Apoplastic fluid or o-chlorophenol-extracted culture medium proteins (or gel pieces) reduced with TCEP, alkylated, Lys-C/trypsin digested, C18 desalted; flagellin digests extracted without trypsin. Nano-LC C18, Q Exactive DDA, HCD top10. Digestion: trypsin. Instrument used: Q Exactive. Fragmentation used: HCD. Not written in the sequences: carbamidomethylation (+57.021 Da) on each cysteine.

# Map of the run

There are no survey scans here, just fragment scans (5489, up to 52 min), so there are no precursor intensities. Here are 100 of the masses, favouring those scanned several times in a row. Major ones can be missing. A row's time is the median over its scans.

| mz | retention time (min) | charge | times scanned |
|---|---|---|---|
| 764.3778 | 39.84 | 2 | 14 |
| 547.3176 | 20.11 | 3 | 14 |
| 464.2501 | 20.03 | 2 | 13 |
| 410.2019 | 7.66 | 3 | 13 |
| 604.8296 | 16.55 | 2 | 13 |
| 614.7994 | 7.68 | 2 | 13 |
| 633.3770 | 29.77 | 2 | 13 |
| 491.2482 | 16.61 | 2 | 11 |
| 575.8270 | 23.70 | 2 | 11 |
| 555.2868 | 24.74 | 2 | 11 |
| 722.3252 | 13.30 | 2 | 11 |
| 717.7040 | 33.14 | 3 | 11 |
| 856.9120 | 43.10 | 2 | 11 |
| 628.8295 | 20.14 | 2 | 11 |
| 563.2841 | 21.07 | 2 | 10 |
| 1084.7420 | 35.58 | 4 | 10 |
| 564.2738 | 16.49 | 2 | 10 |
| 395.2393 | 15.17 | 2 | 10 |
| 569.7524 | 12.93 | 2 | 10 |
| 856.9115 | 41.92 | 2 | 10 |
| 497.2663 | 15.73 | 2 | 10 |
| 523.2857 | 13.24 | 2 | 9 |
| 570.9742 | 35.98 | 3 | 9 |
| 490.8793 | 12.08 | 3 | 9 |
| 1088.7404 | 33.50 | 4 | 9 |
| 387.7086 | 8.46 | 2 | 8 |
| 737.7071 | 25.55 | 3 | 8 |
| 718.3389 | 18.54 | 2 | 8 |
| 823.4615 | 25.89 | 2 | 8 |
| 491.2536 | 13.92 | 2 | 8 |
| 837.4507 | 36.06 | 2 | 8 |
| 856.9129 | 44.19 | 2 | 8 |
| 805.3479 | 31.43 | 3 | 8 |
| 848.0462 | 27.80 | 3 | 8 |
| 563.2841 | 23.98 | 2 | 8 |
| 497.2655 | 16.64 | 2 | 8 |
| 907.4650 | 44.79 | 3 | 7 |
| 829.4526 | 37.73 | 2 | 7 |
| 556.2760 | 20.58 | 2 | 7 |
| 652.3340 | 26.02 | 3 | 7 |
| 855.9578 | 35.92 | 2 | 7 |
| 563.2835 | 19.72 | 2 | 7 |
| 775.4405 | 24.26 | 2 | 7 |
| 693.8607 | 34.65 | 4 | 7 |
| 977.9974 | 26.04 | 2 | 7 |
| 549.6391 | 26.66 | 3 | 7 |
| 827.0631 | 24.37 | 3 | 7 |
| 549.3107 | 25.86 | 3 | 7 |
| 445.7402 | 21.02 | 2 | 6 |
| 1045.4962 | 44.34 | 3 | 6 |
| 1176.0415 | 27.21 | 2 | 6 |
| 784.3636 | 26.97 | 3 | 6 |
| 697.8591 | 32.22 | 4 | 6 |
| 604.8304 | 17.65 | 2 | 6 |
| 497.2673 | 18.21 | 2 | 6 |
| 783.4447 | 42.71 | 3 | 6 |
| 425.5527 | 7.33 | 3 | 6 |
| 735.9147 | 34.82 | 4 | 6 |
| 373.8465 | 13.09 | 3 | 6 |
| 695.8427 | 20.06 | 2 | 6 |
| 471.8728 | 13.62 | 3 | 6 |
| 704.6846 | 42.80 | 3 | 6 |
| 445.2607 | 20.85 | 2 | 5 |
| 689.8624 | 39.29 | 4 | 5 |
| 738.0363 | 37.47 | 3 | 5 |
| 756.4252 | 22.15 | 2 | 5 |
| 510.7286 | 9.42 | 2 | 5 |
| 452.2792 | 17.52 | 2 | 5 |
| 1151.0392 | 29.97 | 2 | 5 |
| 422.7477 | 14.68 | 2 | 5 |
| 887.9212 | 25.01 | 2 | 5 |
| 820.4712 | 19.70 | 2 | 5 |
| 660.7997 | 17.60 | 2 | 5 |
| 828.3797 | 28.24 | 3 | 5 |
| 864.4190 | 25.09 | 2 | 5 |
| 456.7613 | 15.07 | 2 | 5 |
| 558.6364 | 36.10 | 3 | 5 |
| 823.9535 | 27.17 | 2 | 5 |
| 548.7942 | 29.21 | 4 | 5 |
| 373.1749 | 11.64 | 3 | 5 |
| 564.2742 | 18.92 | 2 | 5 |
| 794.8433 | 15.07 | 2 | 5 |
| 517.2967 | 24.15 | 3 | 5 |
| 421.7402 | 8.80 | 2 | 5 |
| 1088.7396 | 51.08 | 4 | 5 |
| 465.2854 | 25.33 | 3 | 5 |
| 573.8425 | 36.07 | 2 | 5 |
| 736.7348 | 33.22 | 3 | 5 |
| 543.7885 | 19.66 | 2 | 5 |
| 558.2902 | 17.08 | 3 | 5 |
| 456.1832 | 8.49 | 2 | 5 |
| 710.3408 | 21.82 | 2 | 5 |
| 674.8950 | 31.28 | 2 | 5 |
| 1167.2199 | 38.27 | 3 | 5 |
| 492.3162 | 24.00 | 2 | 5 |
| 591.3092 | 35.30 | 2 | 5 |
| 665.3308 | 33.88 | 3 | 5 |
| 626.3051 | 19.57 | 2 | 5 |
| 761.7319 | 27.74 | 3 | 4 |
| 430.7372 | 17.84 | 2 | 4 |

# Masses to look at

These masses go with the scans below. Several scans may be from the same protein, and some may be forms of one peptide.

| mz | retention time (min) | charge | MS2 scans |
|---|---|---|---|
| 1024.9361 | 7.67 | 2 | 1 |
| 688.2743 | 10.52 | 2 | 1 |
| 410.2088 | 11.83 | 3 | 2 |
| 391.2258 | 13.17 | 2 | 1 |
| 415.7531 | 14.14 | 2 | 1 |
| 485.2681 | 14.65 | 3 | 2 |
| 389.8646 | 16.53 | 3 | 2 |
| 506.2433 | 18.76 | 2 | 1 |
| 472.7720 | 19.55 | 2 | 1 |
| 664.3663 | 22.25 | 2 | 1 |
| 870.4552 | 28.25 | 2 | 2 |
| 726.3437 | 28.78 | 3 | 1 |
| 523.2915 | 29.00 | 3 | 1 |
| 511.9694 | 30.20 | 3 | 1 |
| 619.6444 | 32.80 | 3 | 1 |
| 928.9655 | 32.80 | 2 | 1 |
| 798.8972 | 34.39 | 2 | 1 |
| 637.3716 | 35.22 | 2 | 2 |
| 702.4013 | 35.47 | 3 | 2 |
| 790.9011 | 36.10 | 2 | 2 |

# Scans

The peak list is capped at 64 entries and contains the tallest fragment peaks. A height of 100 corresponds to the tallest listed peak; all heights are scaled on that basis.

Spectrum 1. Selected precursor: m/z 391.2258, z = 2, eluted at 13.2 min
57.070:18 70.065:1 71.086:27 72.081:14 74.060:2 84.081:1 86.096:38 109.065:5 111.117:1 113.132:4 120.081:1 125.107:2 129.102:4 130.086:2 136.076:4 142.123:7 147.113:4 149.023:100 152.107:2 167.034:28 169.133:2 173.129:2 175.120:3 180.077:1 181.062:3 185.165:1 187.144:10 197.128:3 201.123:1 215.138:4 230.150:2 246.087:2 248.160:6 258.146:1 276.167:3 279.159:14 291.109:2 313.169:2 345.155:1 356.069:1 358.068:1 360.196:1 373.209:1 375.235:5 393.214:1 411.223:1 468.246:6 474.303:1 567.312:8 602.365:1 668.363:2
Plausible peptides:
* LTVGYTK, near certain, 99%
Marked peaks: 86.096 immonium L/I, 72.081 immonium V, 187.144 a2, 567.312 y5, 468.246 y4, 248.160 y2, 215.138 b2, 136.076 immonium Y, 147.113 y1, 129.102 y1-18, 197.128 b2-18, 668.363 y6, 230.150 y2-18, 74.060 immonium T, 130.086 y1-17, 84.081 immonium K-17, 393.214 y3-18, 411.223 y3, 258.146 internal-TVG

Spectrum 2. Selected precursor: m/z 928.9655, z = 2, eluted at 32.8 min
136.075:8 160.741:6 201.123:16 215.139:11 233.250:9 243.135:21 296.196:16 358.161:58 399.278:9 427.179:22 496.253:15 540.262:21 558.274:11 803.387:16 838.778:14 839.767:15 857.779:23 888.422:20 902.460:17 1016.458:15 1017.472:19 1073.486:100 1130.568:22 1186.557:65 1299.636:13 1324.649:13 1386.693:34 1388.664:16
Plausible peptides:
* IEDISIIGQNFMTGYR, near certain, 99%
Marked peaks: 1073.486 y9, 1186.557 y10, 358.161 b3, 1386.693 y12, 243.135 b2, 540.262 b5-18, 201.123 internal-IS, 1016.458 y8, 496.253 y4, 1299.636 y11, 215.139 a2, 558.274 b5, 136.075 immonium Y

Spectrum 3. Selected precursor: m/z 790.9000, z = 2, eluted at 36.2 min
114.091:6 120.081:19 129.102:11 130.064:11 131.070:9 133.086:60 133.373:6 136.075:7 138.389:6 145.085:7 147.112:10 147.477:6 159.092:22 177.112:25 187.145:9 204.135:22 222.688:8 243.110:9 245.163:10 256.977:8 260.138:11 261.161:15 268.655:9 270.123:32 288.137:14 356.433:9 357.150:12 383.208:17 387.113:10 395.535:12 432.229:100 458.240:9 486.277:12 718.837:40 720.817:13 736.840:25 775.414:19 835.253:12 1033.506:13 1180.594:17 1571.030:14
Plausible peptides:
* WTLFGSNPFVPMGK, near certain, 99%
Marked peaks: 432.229 y4, 270.123 b2-18, 159.092 immonium W, 204.135 y2, 120.081 immonium F, 775.414 y7, 383.208 b3-18, 1180.594 y11, 261.161 internal-LF, 288.137 b2, 1033.506 y10, 260.138 a2, 129.102 y1-18, 147.112 y1, 458.240 internal-NPFV

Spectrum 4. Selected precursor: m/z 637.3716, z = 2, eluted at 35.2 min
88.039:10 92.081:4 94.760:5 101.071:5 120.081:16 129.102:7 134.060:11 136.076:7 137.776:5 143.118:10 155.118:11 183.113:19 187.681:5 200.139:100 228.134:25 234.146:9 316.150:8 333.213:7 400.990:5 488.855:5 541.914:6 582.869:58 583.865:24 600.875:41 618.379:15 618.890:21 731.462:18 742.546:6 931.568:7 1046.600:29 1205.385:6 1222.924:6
Plausible peptides:
* NIDSLLATLVSK, near certain, 99%
Marked peaks: 200.139 a2, 1046.600 y10, 228.134 b2, 731.462 y7, 618.379 y6, 88.039 immonium D, 234.146 y2, 316.150 internal-IDS, 931.568 y9, 129.102 y1-18, 333.213 y3

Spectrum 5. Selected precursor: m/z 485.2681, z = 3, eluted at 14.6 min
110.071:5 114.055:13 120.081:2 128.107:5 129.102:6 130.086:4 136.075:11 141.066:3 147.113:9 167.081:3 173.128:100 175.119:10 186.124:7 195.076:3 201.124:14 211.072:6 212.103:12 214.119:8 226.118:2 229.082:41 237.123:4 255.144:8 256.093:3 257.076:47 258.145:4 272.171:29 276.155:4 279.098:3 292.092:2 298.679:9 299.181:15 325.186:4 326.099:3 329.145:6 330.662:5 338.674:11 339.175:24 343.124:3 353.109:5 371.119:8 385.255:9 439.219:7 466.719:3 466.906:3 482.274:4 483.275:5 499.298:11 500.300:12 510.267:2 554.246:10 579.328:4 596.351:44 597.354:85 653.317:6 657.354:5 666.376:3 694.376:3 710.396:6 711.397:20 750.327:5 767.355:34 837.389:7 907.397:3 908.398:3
Plausible peptides: unassigned

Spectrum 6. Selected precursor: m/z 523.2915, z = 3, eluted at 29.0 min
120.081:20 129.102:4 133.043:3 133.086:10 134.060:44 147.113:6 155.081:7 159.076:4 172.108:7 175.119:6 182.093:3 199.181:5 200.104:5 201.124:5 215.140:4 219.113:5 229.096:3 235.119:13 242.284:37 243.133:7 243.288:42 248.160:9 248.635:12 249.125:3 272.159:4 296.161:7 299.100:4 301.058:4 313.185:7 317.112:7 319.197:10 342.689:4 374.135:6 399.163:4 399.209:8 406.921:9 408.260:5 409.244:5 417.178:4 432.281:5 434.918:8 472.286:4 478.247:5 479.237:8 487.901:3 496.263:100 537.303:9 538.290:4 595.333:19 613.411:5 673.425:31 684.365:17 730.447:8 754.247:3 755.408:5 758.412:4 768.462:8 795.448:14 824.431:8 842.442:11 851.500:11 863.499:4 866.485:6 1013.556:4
Plausible peptides:
* QALLEFASLVPHSR, near certain, 99%
Marked peaks: 496.263 y4, 120.081 immonium F, 595.333 y5, 684.365 b6-18, 795.448 y7, 235.119 internal-PH, 248.635 y4^2+, 842.442 b8-18, 537.303 b5-18, 479.237 y4-17, 399.209 y3, 172.108 a2, 296.161 b3-17, 243.133 internal-LE, 313.185 b3, 866.485 y8, 175.119 y1, 201.124 internal-SL, 200.104 b2, 755.408 b7-18, 219.113 internal-FA, 409.244 b4-17, 408.260 b4-18, 478.247 y4-18, 215.140 internal-LE-28, 1013.556 y9, 272.159 internal-ASL, 159.076 internal-AS, 538.290 b5-17, 182.093 b2-18

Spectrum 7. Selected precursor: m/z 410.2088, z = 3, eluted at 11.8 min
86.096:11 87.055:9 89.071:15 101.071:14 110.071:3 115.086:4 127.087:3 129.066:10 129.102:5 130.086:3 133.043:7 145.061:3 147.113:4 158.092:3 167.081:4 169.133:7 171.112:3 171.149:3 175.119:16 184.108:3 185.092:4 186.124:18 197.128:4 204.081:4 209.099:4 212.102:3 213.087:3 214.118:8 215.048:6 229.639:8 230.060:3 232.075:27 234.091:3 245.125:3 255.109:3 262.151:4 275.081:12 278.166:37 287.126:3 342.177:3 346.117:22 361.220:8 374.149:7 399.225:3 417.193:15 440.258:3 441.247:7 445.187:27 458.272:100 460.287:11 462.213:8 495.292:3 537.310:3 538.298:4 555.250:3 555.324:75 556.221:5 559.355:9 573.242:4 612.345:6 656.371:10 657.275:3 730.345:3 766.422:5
Plausible peptides:
* ACNVQTPPVSR, near certain, 99%
Marked peaks: 458.272 y4, 555.324 y5, 278.166 y5^2+, 445.187 b4, 232.075 b2, 346.117 b3, 186.124 internal-NV-28, 175.119 y1, 417.193 a4, 101.071 immonium Q, 275.081 internal-CN, 656.371 y6, 87.055 immonium N, 229.639 y4^2+, 214.118 internal-NV, 361.220 y3, 374.149 internal-CNV, 133.043 immonium C(cam), 169.133 internal-PV-28, 441.247 y4-17, 766.422 y7-18, 556.221 b5-17, 573.242 b5, 204.081 a2, 262.151 y2, 197.128 internal-PV, 538.298 y5-17, 440.258 y4-18, 245.125 y2-17, 158.092 y1-17, 537.310 y5-18, 342.177 internal-NVQ

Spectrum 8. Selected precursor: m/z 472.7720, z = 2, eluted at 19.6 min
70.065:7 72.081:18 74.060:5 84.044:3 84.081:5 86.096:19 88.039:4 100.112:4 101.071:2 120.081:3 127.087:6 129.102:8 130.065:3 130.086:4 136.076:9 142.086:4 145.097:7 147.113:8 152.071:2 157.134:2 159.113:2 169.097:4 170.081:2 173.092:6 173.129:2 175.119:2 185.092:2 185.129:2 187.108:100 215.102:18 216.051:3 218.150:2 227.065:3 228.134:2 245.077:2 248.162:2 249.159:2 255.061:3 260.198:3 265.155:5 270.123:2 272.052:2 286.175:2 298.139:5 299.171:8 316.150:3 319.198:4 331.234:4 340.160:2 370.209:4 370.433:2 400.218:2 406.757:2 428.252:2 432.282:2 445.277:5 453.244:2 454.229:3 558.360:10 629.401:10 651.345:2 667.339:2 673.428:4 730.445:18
Plausible peptides:
* DVTALNAIK, near certain, 99%
Marked peaks: 187.108 a2, 86.096 immonium L/I, 730.445 y7, 215.102 b2, 72.081 immonium V, 629.401 y6, 558.360 y5, 147.113 y1, 299.171 internal-ALN, 129.102 y1-18, 145.097 internal-TA-28, 173.092 internal-TA, 84.081 immonium K-17, 298.139 b3-18, 445.277 y4, 74.060 immonium T, 130.086 y1-17, 370.209 internal-ALNA, 88.039 a1, 331.234 y3, 316.150 b3, 260.198 y2, 428.252 y4-17, 228.134 internal-LN, 667.339 b7-18, 185.129 internal-AL, 286.175 internal-TAL, 400.218 internal-TALN, 157.134 internal-AL-28

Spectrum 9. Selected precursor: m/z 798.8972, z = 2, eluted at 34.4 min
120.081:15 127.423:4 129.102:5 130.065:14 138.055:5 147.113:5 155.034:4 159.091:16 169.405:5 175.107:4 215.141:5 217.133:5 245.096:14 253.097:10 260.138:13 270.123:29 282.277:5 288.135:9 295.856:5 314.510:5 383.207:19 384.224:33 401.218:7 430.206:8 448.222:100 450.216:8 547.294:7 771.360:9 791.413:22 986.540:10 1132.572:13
Compared with scan 3, the neutral mass is about 15.99 Da heavier. Shared peaks include scan 3's b2 and y1. Shifted by that mass: scan 3's y4 to 448.222, y7 to 791.413.
Plausible peptides:
* WTLFGSNPFVPM(+15.99)GK, very likely, 90%
Marked peaks: 448.222 y4, 384.224 y4-64, 270.123 b2-18, 791.413 y7, 383.207 b3-18, 159.091 immonium W, 120.081 immonium F, 245.096 internal-PM(+15.99), 1132.572 y11-64, 260.138 a2, 288.135 b2, 547.294 y5, 401.218 b3, 129.102 y1-18, 215.141 internal-TL, 147.113 y1

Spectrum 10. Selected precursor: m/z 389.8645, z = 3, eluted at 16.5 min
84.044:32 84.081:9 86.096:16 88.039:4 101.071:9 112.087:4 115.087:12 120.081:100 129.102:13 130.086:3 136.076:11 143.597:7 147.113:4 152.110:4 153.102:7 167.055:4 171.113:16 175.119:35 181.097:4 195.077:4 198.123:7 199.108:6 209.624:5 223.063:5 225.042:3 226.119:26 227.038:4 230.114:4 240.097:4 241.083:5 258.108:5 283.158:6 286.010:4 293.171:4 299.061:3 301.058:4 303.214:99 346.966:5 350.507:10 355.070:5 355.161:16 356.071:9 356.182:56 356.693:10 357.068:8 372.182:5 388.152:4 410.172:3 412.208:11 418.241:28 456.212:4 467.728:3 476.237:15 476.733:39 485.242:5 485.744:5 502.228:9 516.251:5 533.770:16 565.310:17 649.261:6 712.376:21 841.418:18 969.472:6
Plausible peptides:
* TPQEFFDKR, near certain, 99%
Marked peaks: 120.081 immonium F, 303.214 y2, 356.182 y8^3+, 476.733 y7-17^2+, 175.119 y1, 84.044 immonium E-18, 418.241 y3, 226.119 internal-PQ, 712.376 y5, 841.418 y6, 565.310 y4, 533.770 y8^2+, 355.161 internal-PQE, 171.113 a2, 476.237 y7-18^2+, 412.208 y6-18^2+, 356.693 y5^2+, 84.081 immonium K-17, 502.228 internal-PQEF, 101.071 immonium Q, 198.123 internal-PQ-28, 143.597 y2-17^2+, 969.472 y7, 199.108 b2, 283.158 y4^2+, 209.624 y3^2+, 258.108 internal-QE, 485.744 y7^2+ iso1, 485.242 y7^2+, 230.114 internal-QE-28, 240.097 internal-QE-18, 112.087 immonium R-17, 88.039 immonium D, 152.110 y2^2+, 456.212 b4, 181.097 b2-18, 410.172 internal-FFD

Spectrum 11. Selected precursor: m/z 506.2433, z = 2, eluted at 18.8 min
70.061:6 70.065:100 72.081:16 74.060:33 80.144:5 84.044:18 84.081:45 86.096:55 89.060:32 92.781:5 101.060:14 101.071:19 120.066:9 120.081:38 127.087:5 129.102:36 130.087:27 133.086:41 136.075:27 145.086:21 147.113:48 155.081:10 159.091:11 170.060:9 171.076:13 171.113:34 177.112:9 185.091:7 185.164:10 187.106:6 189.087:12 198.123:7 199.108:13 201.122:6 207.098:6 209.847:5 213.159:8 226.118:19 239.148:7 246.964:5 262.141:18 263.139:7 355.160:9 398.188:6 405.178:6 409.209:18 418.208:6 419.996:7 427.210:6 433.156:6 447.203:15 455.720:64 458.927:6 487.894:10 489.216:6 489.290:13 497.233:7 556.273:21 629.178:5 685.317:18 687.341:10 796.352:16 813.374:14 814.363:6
Relative to scan 10, this peptide measures about 156.10 Da lighter. Shared peaks include scan 10's b2. Shifted by that mass: that scan's y2 to 147.113 (y1 here), y3 to 262.141 (y2 here), y4 to 409.209 (y3 here), y5 to 556.273 (y4 here), y6 to 685.317 (y5 here).
Plausible peptides:
* TPQEFFDK, near certain, 99%
Marked peaks: 70.065 immonium P, 455.720 y7^2+, 147.113 y1, 84.081 immonium K-17, 120.081 immonium F, 129.102 y1-18, 171.113 a2, 74.060 a1, 130.087 y1-17, 556.273 y4, 101.071 immonium Q, 226.118 internal-PQ, 84.044 immonium E-18, 262.141 y2, 409.209 y3, 685.317 y5, 796.352 y6-17, 447.203 y7-17^2+, 813.374 y6, 199.108 b2, 355.160 internal-PQE, 198.123 internal-PQ-28, 497.233 prec-18^2+, 405.178 internal-QEF, 398.188 y6-18^2+

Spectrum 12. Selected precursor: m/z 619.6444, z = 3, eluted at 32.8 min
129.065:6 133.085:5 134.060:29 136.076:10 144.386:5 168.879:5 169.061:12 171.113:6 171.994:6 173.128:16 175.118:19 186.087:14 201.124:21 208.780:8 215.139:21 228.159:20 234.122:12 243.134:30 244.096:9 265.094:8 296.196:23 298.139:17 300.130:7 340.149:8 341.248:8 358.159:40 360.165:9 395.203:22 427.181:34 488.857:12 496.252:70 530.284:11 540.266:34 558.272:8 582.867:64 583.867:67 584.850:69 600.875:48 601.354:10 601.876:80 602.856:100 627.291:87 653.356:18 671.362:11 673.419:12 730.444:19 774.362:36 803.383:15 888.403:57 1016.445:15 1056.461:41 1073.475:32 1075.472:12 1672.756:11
Same neutral mass as scan 2, in a different charge state and at about the same time. Shared peaks include scan 2's b2, b3, b5, y4, y8 and y9.
Plausible peptides:
* IEDISIIGQNFMTGYR, near certain, 99%
Marked peaks: 627.291 y5, 496.252 y4, 888.403 y7, 1056.461 y9-17, 358.159 b3, 774.362 y6, 540.266 b5-18, 1073.475 y9, 243.134 b2, 395.203 y3, 215.139 a2, 201.124 internal-IS, 175.118 y1, 653.356 b6-18, 173.128 internal-IS-28, 1016.445 y8, 186.087 internal-GQ, 671.362 b6, 530.284 a5, 136.076 immonium Y, 340.149 b3-18, 558.272 b5, 300.130 internal-GQN, 171.113 internal-IG

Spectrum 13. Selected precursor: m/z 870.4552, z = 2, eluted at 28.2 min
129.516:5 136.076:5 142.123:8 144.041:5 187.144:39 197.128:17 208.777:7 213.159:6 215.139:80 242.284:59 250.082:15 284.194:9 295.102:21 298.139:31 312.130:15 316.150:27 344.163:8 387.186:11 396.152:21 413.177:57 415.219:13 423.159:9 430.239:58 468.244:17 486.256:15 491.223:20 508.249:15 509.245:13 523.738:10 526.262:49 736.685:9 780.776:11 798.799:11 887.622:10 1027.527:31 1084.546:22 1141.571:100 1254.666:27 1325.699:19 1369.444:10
Plausible peptides:
* DSIVAIGGPTWNVPTGR, very likely, 90%
Marked peaks: 1141.571 y11, 430.239 y4, 1027.527 y9, 298.139 b3-18, 1254.666 y12, 316.150 b3, 1084.546 y10, 1325.699 y13, 468.244 b5-18, 486.256 b5, 415.219 b4

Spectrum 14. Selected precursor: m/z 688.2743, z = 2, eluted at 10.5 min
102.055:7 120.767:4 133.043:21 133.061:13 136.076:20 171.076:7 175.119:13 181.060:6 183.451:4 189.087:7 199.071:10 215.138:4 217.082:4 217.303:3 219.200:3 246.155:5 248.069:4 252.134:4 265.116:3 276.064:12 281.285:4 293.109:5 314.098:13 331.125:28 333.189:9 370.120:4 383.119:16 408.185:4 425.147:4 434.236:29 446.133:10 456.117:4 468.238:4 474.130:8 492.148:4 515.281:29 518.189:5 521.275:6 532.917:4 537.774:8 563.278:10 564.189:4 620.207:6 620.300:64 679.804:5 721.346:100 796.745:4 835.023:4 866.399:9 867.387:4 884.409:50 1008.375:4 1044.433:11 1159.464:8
Plausible peptides:
* ESDCYTGETSAR, near certain, 99%
Marked peaks: 721.346 y7, 620.300 y6, 884.409 y8, 434.236 y4, 133.043 immonium C(cam), 136.076 immonium Y, 175.119 y1, 314.098 b3-18, 276.064 internal-DC, 1044.433 y9, 563.278 y5, 199.071 b2-18, 333.189 y3, 866.399 y8-18, 474.130 b4-18, 1159.464 y10, 102.055 a1, 189.087 a2, 246.155 y2, 217.082 b2, 867.387 y8-17, 425.147 internal-CYT, 248.069 internal-DC-28, 265.116 internal-YT

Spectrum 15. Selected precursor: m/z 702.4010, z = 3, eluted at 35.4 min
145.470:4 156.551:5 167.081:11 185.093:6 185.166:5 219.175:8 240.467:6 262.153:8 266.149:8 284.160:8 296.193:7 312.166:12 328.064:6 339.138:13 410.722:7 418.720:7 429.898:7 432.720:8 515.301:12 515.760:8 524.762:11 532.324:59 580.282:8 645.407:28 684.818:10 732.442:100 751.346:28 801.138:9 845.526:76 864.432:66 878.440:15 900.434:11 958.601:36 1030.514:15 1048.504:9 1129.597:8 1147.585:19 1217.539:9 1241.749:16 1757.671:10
Plausible peptides:
* SNHLQGNIPSVILSLPFIR, near certain, 99%
Marked peaks: 732.442 y6, 845.526 y7, 864.432 b8, 532.324 y4, 958.601 y8, 645.407 y5, 751.346 b7, 1147.585 b11, 1241.749 y11, 1030.514 b10-18, 339.138 b3, 515.301 y4-17, 167.081 internal-PS-18, 524.762 b10^2+, 1048.504 b10, 580.282 b5, 266.149 internal-PSV-18, 284.160 internal-PSV, 432.720 b8^2+, 515.760 b10-18^2+, 185.093 internal-PS

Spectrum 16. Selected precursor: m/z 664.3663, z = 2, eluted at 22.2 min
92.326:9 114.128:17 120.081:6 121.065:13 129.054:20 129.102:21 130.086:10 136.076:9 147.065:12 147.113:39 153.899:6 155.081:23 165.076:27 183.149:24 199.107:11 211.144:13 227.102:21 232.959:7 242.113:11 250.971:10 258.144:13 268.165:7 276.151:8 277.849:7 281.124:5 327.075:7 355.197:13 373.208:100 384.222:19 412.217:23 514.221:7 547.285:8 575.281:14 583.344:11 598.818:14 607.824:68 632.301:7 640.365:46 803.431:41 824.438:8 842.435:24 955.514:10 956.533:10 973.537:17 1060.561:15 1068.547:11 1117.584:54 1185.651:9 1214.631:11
Plausible peptides:
* LPGSGLYGPLPEK, near certain, 99%
Marked peaks: 373.208 y3, 607.824 y12^2+, 1117.584 y11, 640.365 y6, 803.431 y7, 147.113 y1, 183.149 a2, 842.435 b9, 412.217 b5, 155.081 internal-PG, 129.102 y1-18, 227.102 internal-PE, 384.222 a5, 973.537 y9, 1060.561 y10, 598.818 y12-18^2+, 575.281 internal-PGSGLY, 258.144 y2-18, 355.197 b4, 211.144 b2, 583.344 y5, 242.113 internal-PGS, 1214.631 y12, 199.107 internal-PE-28, 130.086 y1-17, 955.514 b10, 136.076 immonium Y, 276.151 y2, 824.438 b9-18, 268.165 b3

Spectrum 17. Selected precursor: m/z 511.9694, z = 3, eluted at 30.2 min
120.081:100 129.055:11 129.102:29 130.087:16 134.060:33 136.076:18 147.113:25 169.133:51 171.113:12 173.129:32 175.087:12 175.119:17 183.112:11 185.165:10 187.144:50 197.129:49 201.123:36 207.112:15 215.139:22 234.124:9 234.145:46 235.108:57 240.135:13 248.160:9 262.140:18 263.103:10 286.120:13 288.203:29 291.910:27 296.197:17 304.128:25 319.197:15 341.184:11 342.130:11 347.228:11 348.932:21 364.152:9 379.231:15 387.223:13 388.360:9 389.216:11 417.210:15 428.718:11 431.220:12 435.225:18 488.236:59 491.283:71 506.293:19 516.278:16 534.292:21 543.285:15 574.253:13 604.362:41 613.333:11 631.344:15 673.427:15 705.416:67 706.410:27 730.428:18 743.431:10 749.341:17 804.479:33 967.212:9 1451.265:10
Plausible peptides:
* FSSIVPVVTLGSISK, near certain, 99%
Marked peaks: 120.081 immonium F, 491.283 y5, 705.416 y7, 235.108 b2, 169.133 internal-VP-28, 187.144 internal-TL-28, 197.129 internal-VP, 234.145 y2, 604.362 y6, 201.123 internal-SI, 804.479 y8, 173.129 internal-SI-28, 129.102 y1-18, 147.113 y1, 304.128 b3-18, 215.139 internal-TL, 534.292 b5, 506.293 prec-17^3+, 435.225 b4, 296.197 internal-VPV, 130.087 y1-17, 516.278 b5-18, 631.344 b6, 207.112 a2, 417.210 b4-18, 387.223 internal-SSIV, 171.113 internal-LG, 613.333 b6-18, 183.112 internal-SI-18, 347.228 y3

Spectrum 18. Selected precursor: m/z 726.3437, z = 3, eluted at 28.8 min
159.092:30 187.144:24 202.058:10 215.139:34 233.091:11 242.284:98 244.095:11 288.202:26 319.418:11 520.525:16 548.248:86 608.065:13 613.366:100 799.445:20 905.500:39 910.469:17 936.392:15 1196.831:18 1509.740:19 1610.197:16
Plausible peptides:
* TGQEDLYEAQDQWPVELR, toss-up, 60%
Marked peaks: 613.366 y5, 159.092 immonium W, 288.202 y2, 799.445 y6, 910.469 y7-17, 936.392 b8

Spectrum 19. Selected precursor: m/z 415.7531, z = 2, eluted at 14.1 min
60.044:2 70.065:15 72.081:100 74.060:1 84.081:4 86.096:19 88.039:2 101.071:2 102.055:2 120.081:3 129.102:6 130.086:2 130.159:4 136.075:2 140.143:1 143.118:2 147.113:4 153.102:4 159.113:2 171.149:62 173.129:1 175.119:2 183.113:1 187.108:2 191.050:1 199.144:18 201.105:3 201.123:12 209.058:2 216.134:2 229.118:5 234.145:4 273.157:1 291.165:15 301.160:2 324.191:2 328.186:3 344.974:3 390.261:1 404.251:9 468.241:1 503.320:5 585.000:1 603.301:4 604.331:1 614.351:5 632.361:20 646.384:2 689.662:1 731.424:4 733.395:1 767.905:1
Plausible peptides:
* VVEVLGSK, near certain, 99%
Marked peaks: 72.081 immonium V, 171.149 a2, 632.361 y6, 86.096 immonium L/I, 199.144 b2, 291.165 y3, 201.123 internal-VE-28, 404.251 y4, 129.102 y1-18, 503.320 y5, 229.118 internal-VE, 614.351 y6-18, 731.424 y7, 147.113 y1, 234.145 y2, 84.081 immonium K-17, 328.186 b3, 130.086 y1-17, 216.134 y2-18, 102.055 immonium E, 60.044 immonium S, 273.157 y3-18

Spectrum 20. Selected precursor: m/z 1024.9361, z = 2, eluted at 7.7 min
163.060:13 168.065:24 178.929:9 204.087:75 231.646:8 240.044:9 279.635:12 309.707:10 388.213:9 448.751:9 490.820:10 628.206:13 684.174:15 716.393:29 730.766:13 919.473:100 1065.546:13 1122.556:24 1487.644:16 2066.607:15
Plausible peptides: no peptide assigned

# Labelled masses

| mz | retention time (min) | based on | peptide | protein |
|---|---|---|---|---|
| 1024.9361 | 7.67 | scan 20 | unknown | - |
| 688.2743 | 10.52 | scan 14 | ESDCYTGETSAR | APF1 |
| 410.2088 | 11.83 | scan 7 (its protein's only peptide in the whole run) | ACNVQTPPVSR | LTPG5 (rests on one peptide) |
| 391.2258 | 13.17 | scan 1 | LTVGYTK | Amidase family protein (F4K6N3) |
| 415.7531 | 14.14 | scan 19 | VVEVLGSK | Amidase family protein (F4K6N3) |
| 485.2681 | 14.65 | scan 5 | unknown | - |
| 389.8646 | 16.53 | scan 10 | TPQEFFDKR | CORI3 |
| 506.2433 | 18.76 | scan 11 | TPQEFFDK | CORI3 |
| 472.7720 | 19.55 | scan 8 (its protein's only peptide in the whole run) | DVTALNAIK | LLR3 (rests on one peptide) |
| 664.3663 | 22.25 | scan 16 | LPGSGLYGPLPEK | At3g08680 |
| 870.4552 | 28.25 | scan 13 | DSIVAIGGPTWNVPTGR | PER39 |
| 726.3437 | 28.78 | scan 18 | TGQEDLYEAQDQWPVELR (uncertain) | Amidase family protein (F4K6N3), if the peptide is right |
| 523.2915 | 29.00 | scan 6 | QALLEFASLVPHSR | At3g08680 |
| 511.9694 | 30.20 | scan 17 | FSSIVPVVTLGSISK | CORI3 |
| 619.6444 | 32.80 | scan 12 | IEDISIIGQNFMTGYR | APF1 |
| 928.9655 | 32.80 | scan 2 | IEDISIIGQNFMTGYR | APF1 |
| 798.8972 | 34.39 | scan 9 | WTLFGSNPFVPM(+15.99)GK | CORI3 |
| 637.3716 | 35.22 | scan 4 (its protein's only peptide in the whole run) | NIDSLLATLVSK | CRRSP55 (rests on one peptide) |
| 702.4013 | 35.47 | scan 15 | SNHLQGNIPSVILSLPFIR | At3g08680 |
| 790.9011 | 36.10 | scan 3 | WTLFGSNPFVPMGK | CORI3 |

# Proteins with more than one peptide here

- Scans 1 and 19: 2 peptides of Amidase family protein (At5g07360, F4K6N3, Arabidopsis thaliana). These scans cover residues 450-456 and 462-469 of its 659 residues. Scan 18 may belong here too.
- Scans 2, 12 and 14: 2 peptides of Aspartyl protease family protein 1 (APF1, Q8VYV9, Arabidopsis thaliana). These scans cover residues 417-432 and 446-457 of its 513 residues.
- Scans 3, 9, 10, 11 and 17: 4 peptides of Cystine lyase CORI3 (CORI3, Q9SUR6, Arabidopsis thaliana). These scans cover residues 217-245 and 300-308 of its 422 residues.
- Scans 6, 15 and 16: 3 peptides of Probable inactive receptor kinase At3g08680 (At3g08680, Q9C9Y8, Arabidopsis thaliana). These scans cover residues 30-43, 74-86 and 101-119 of its 640 residues.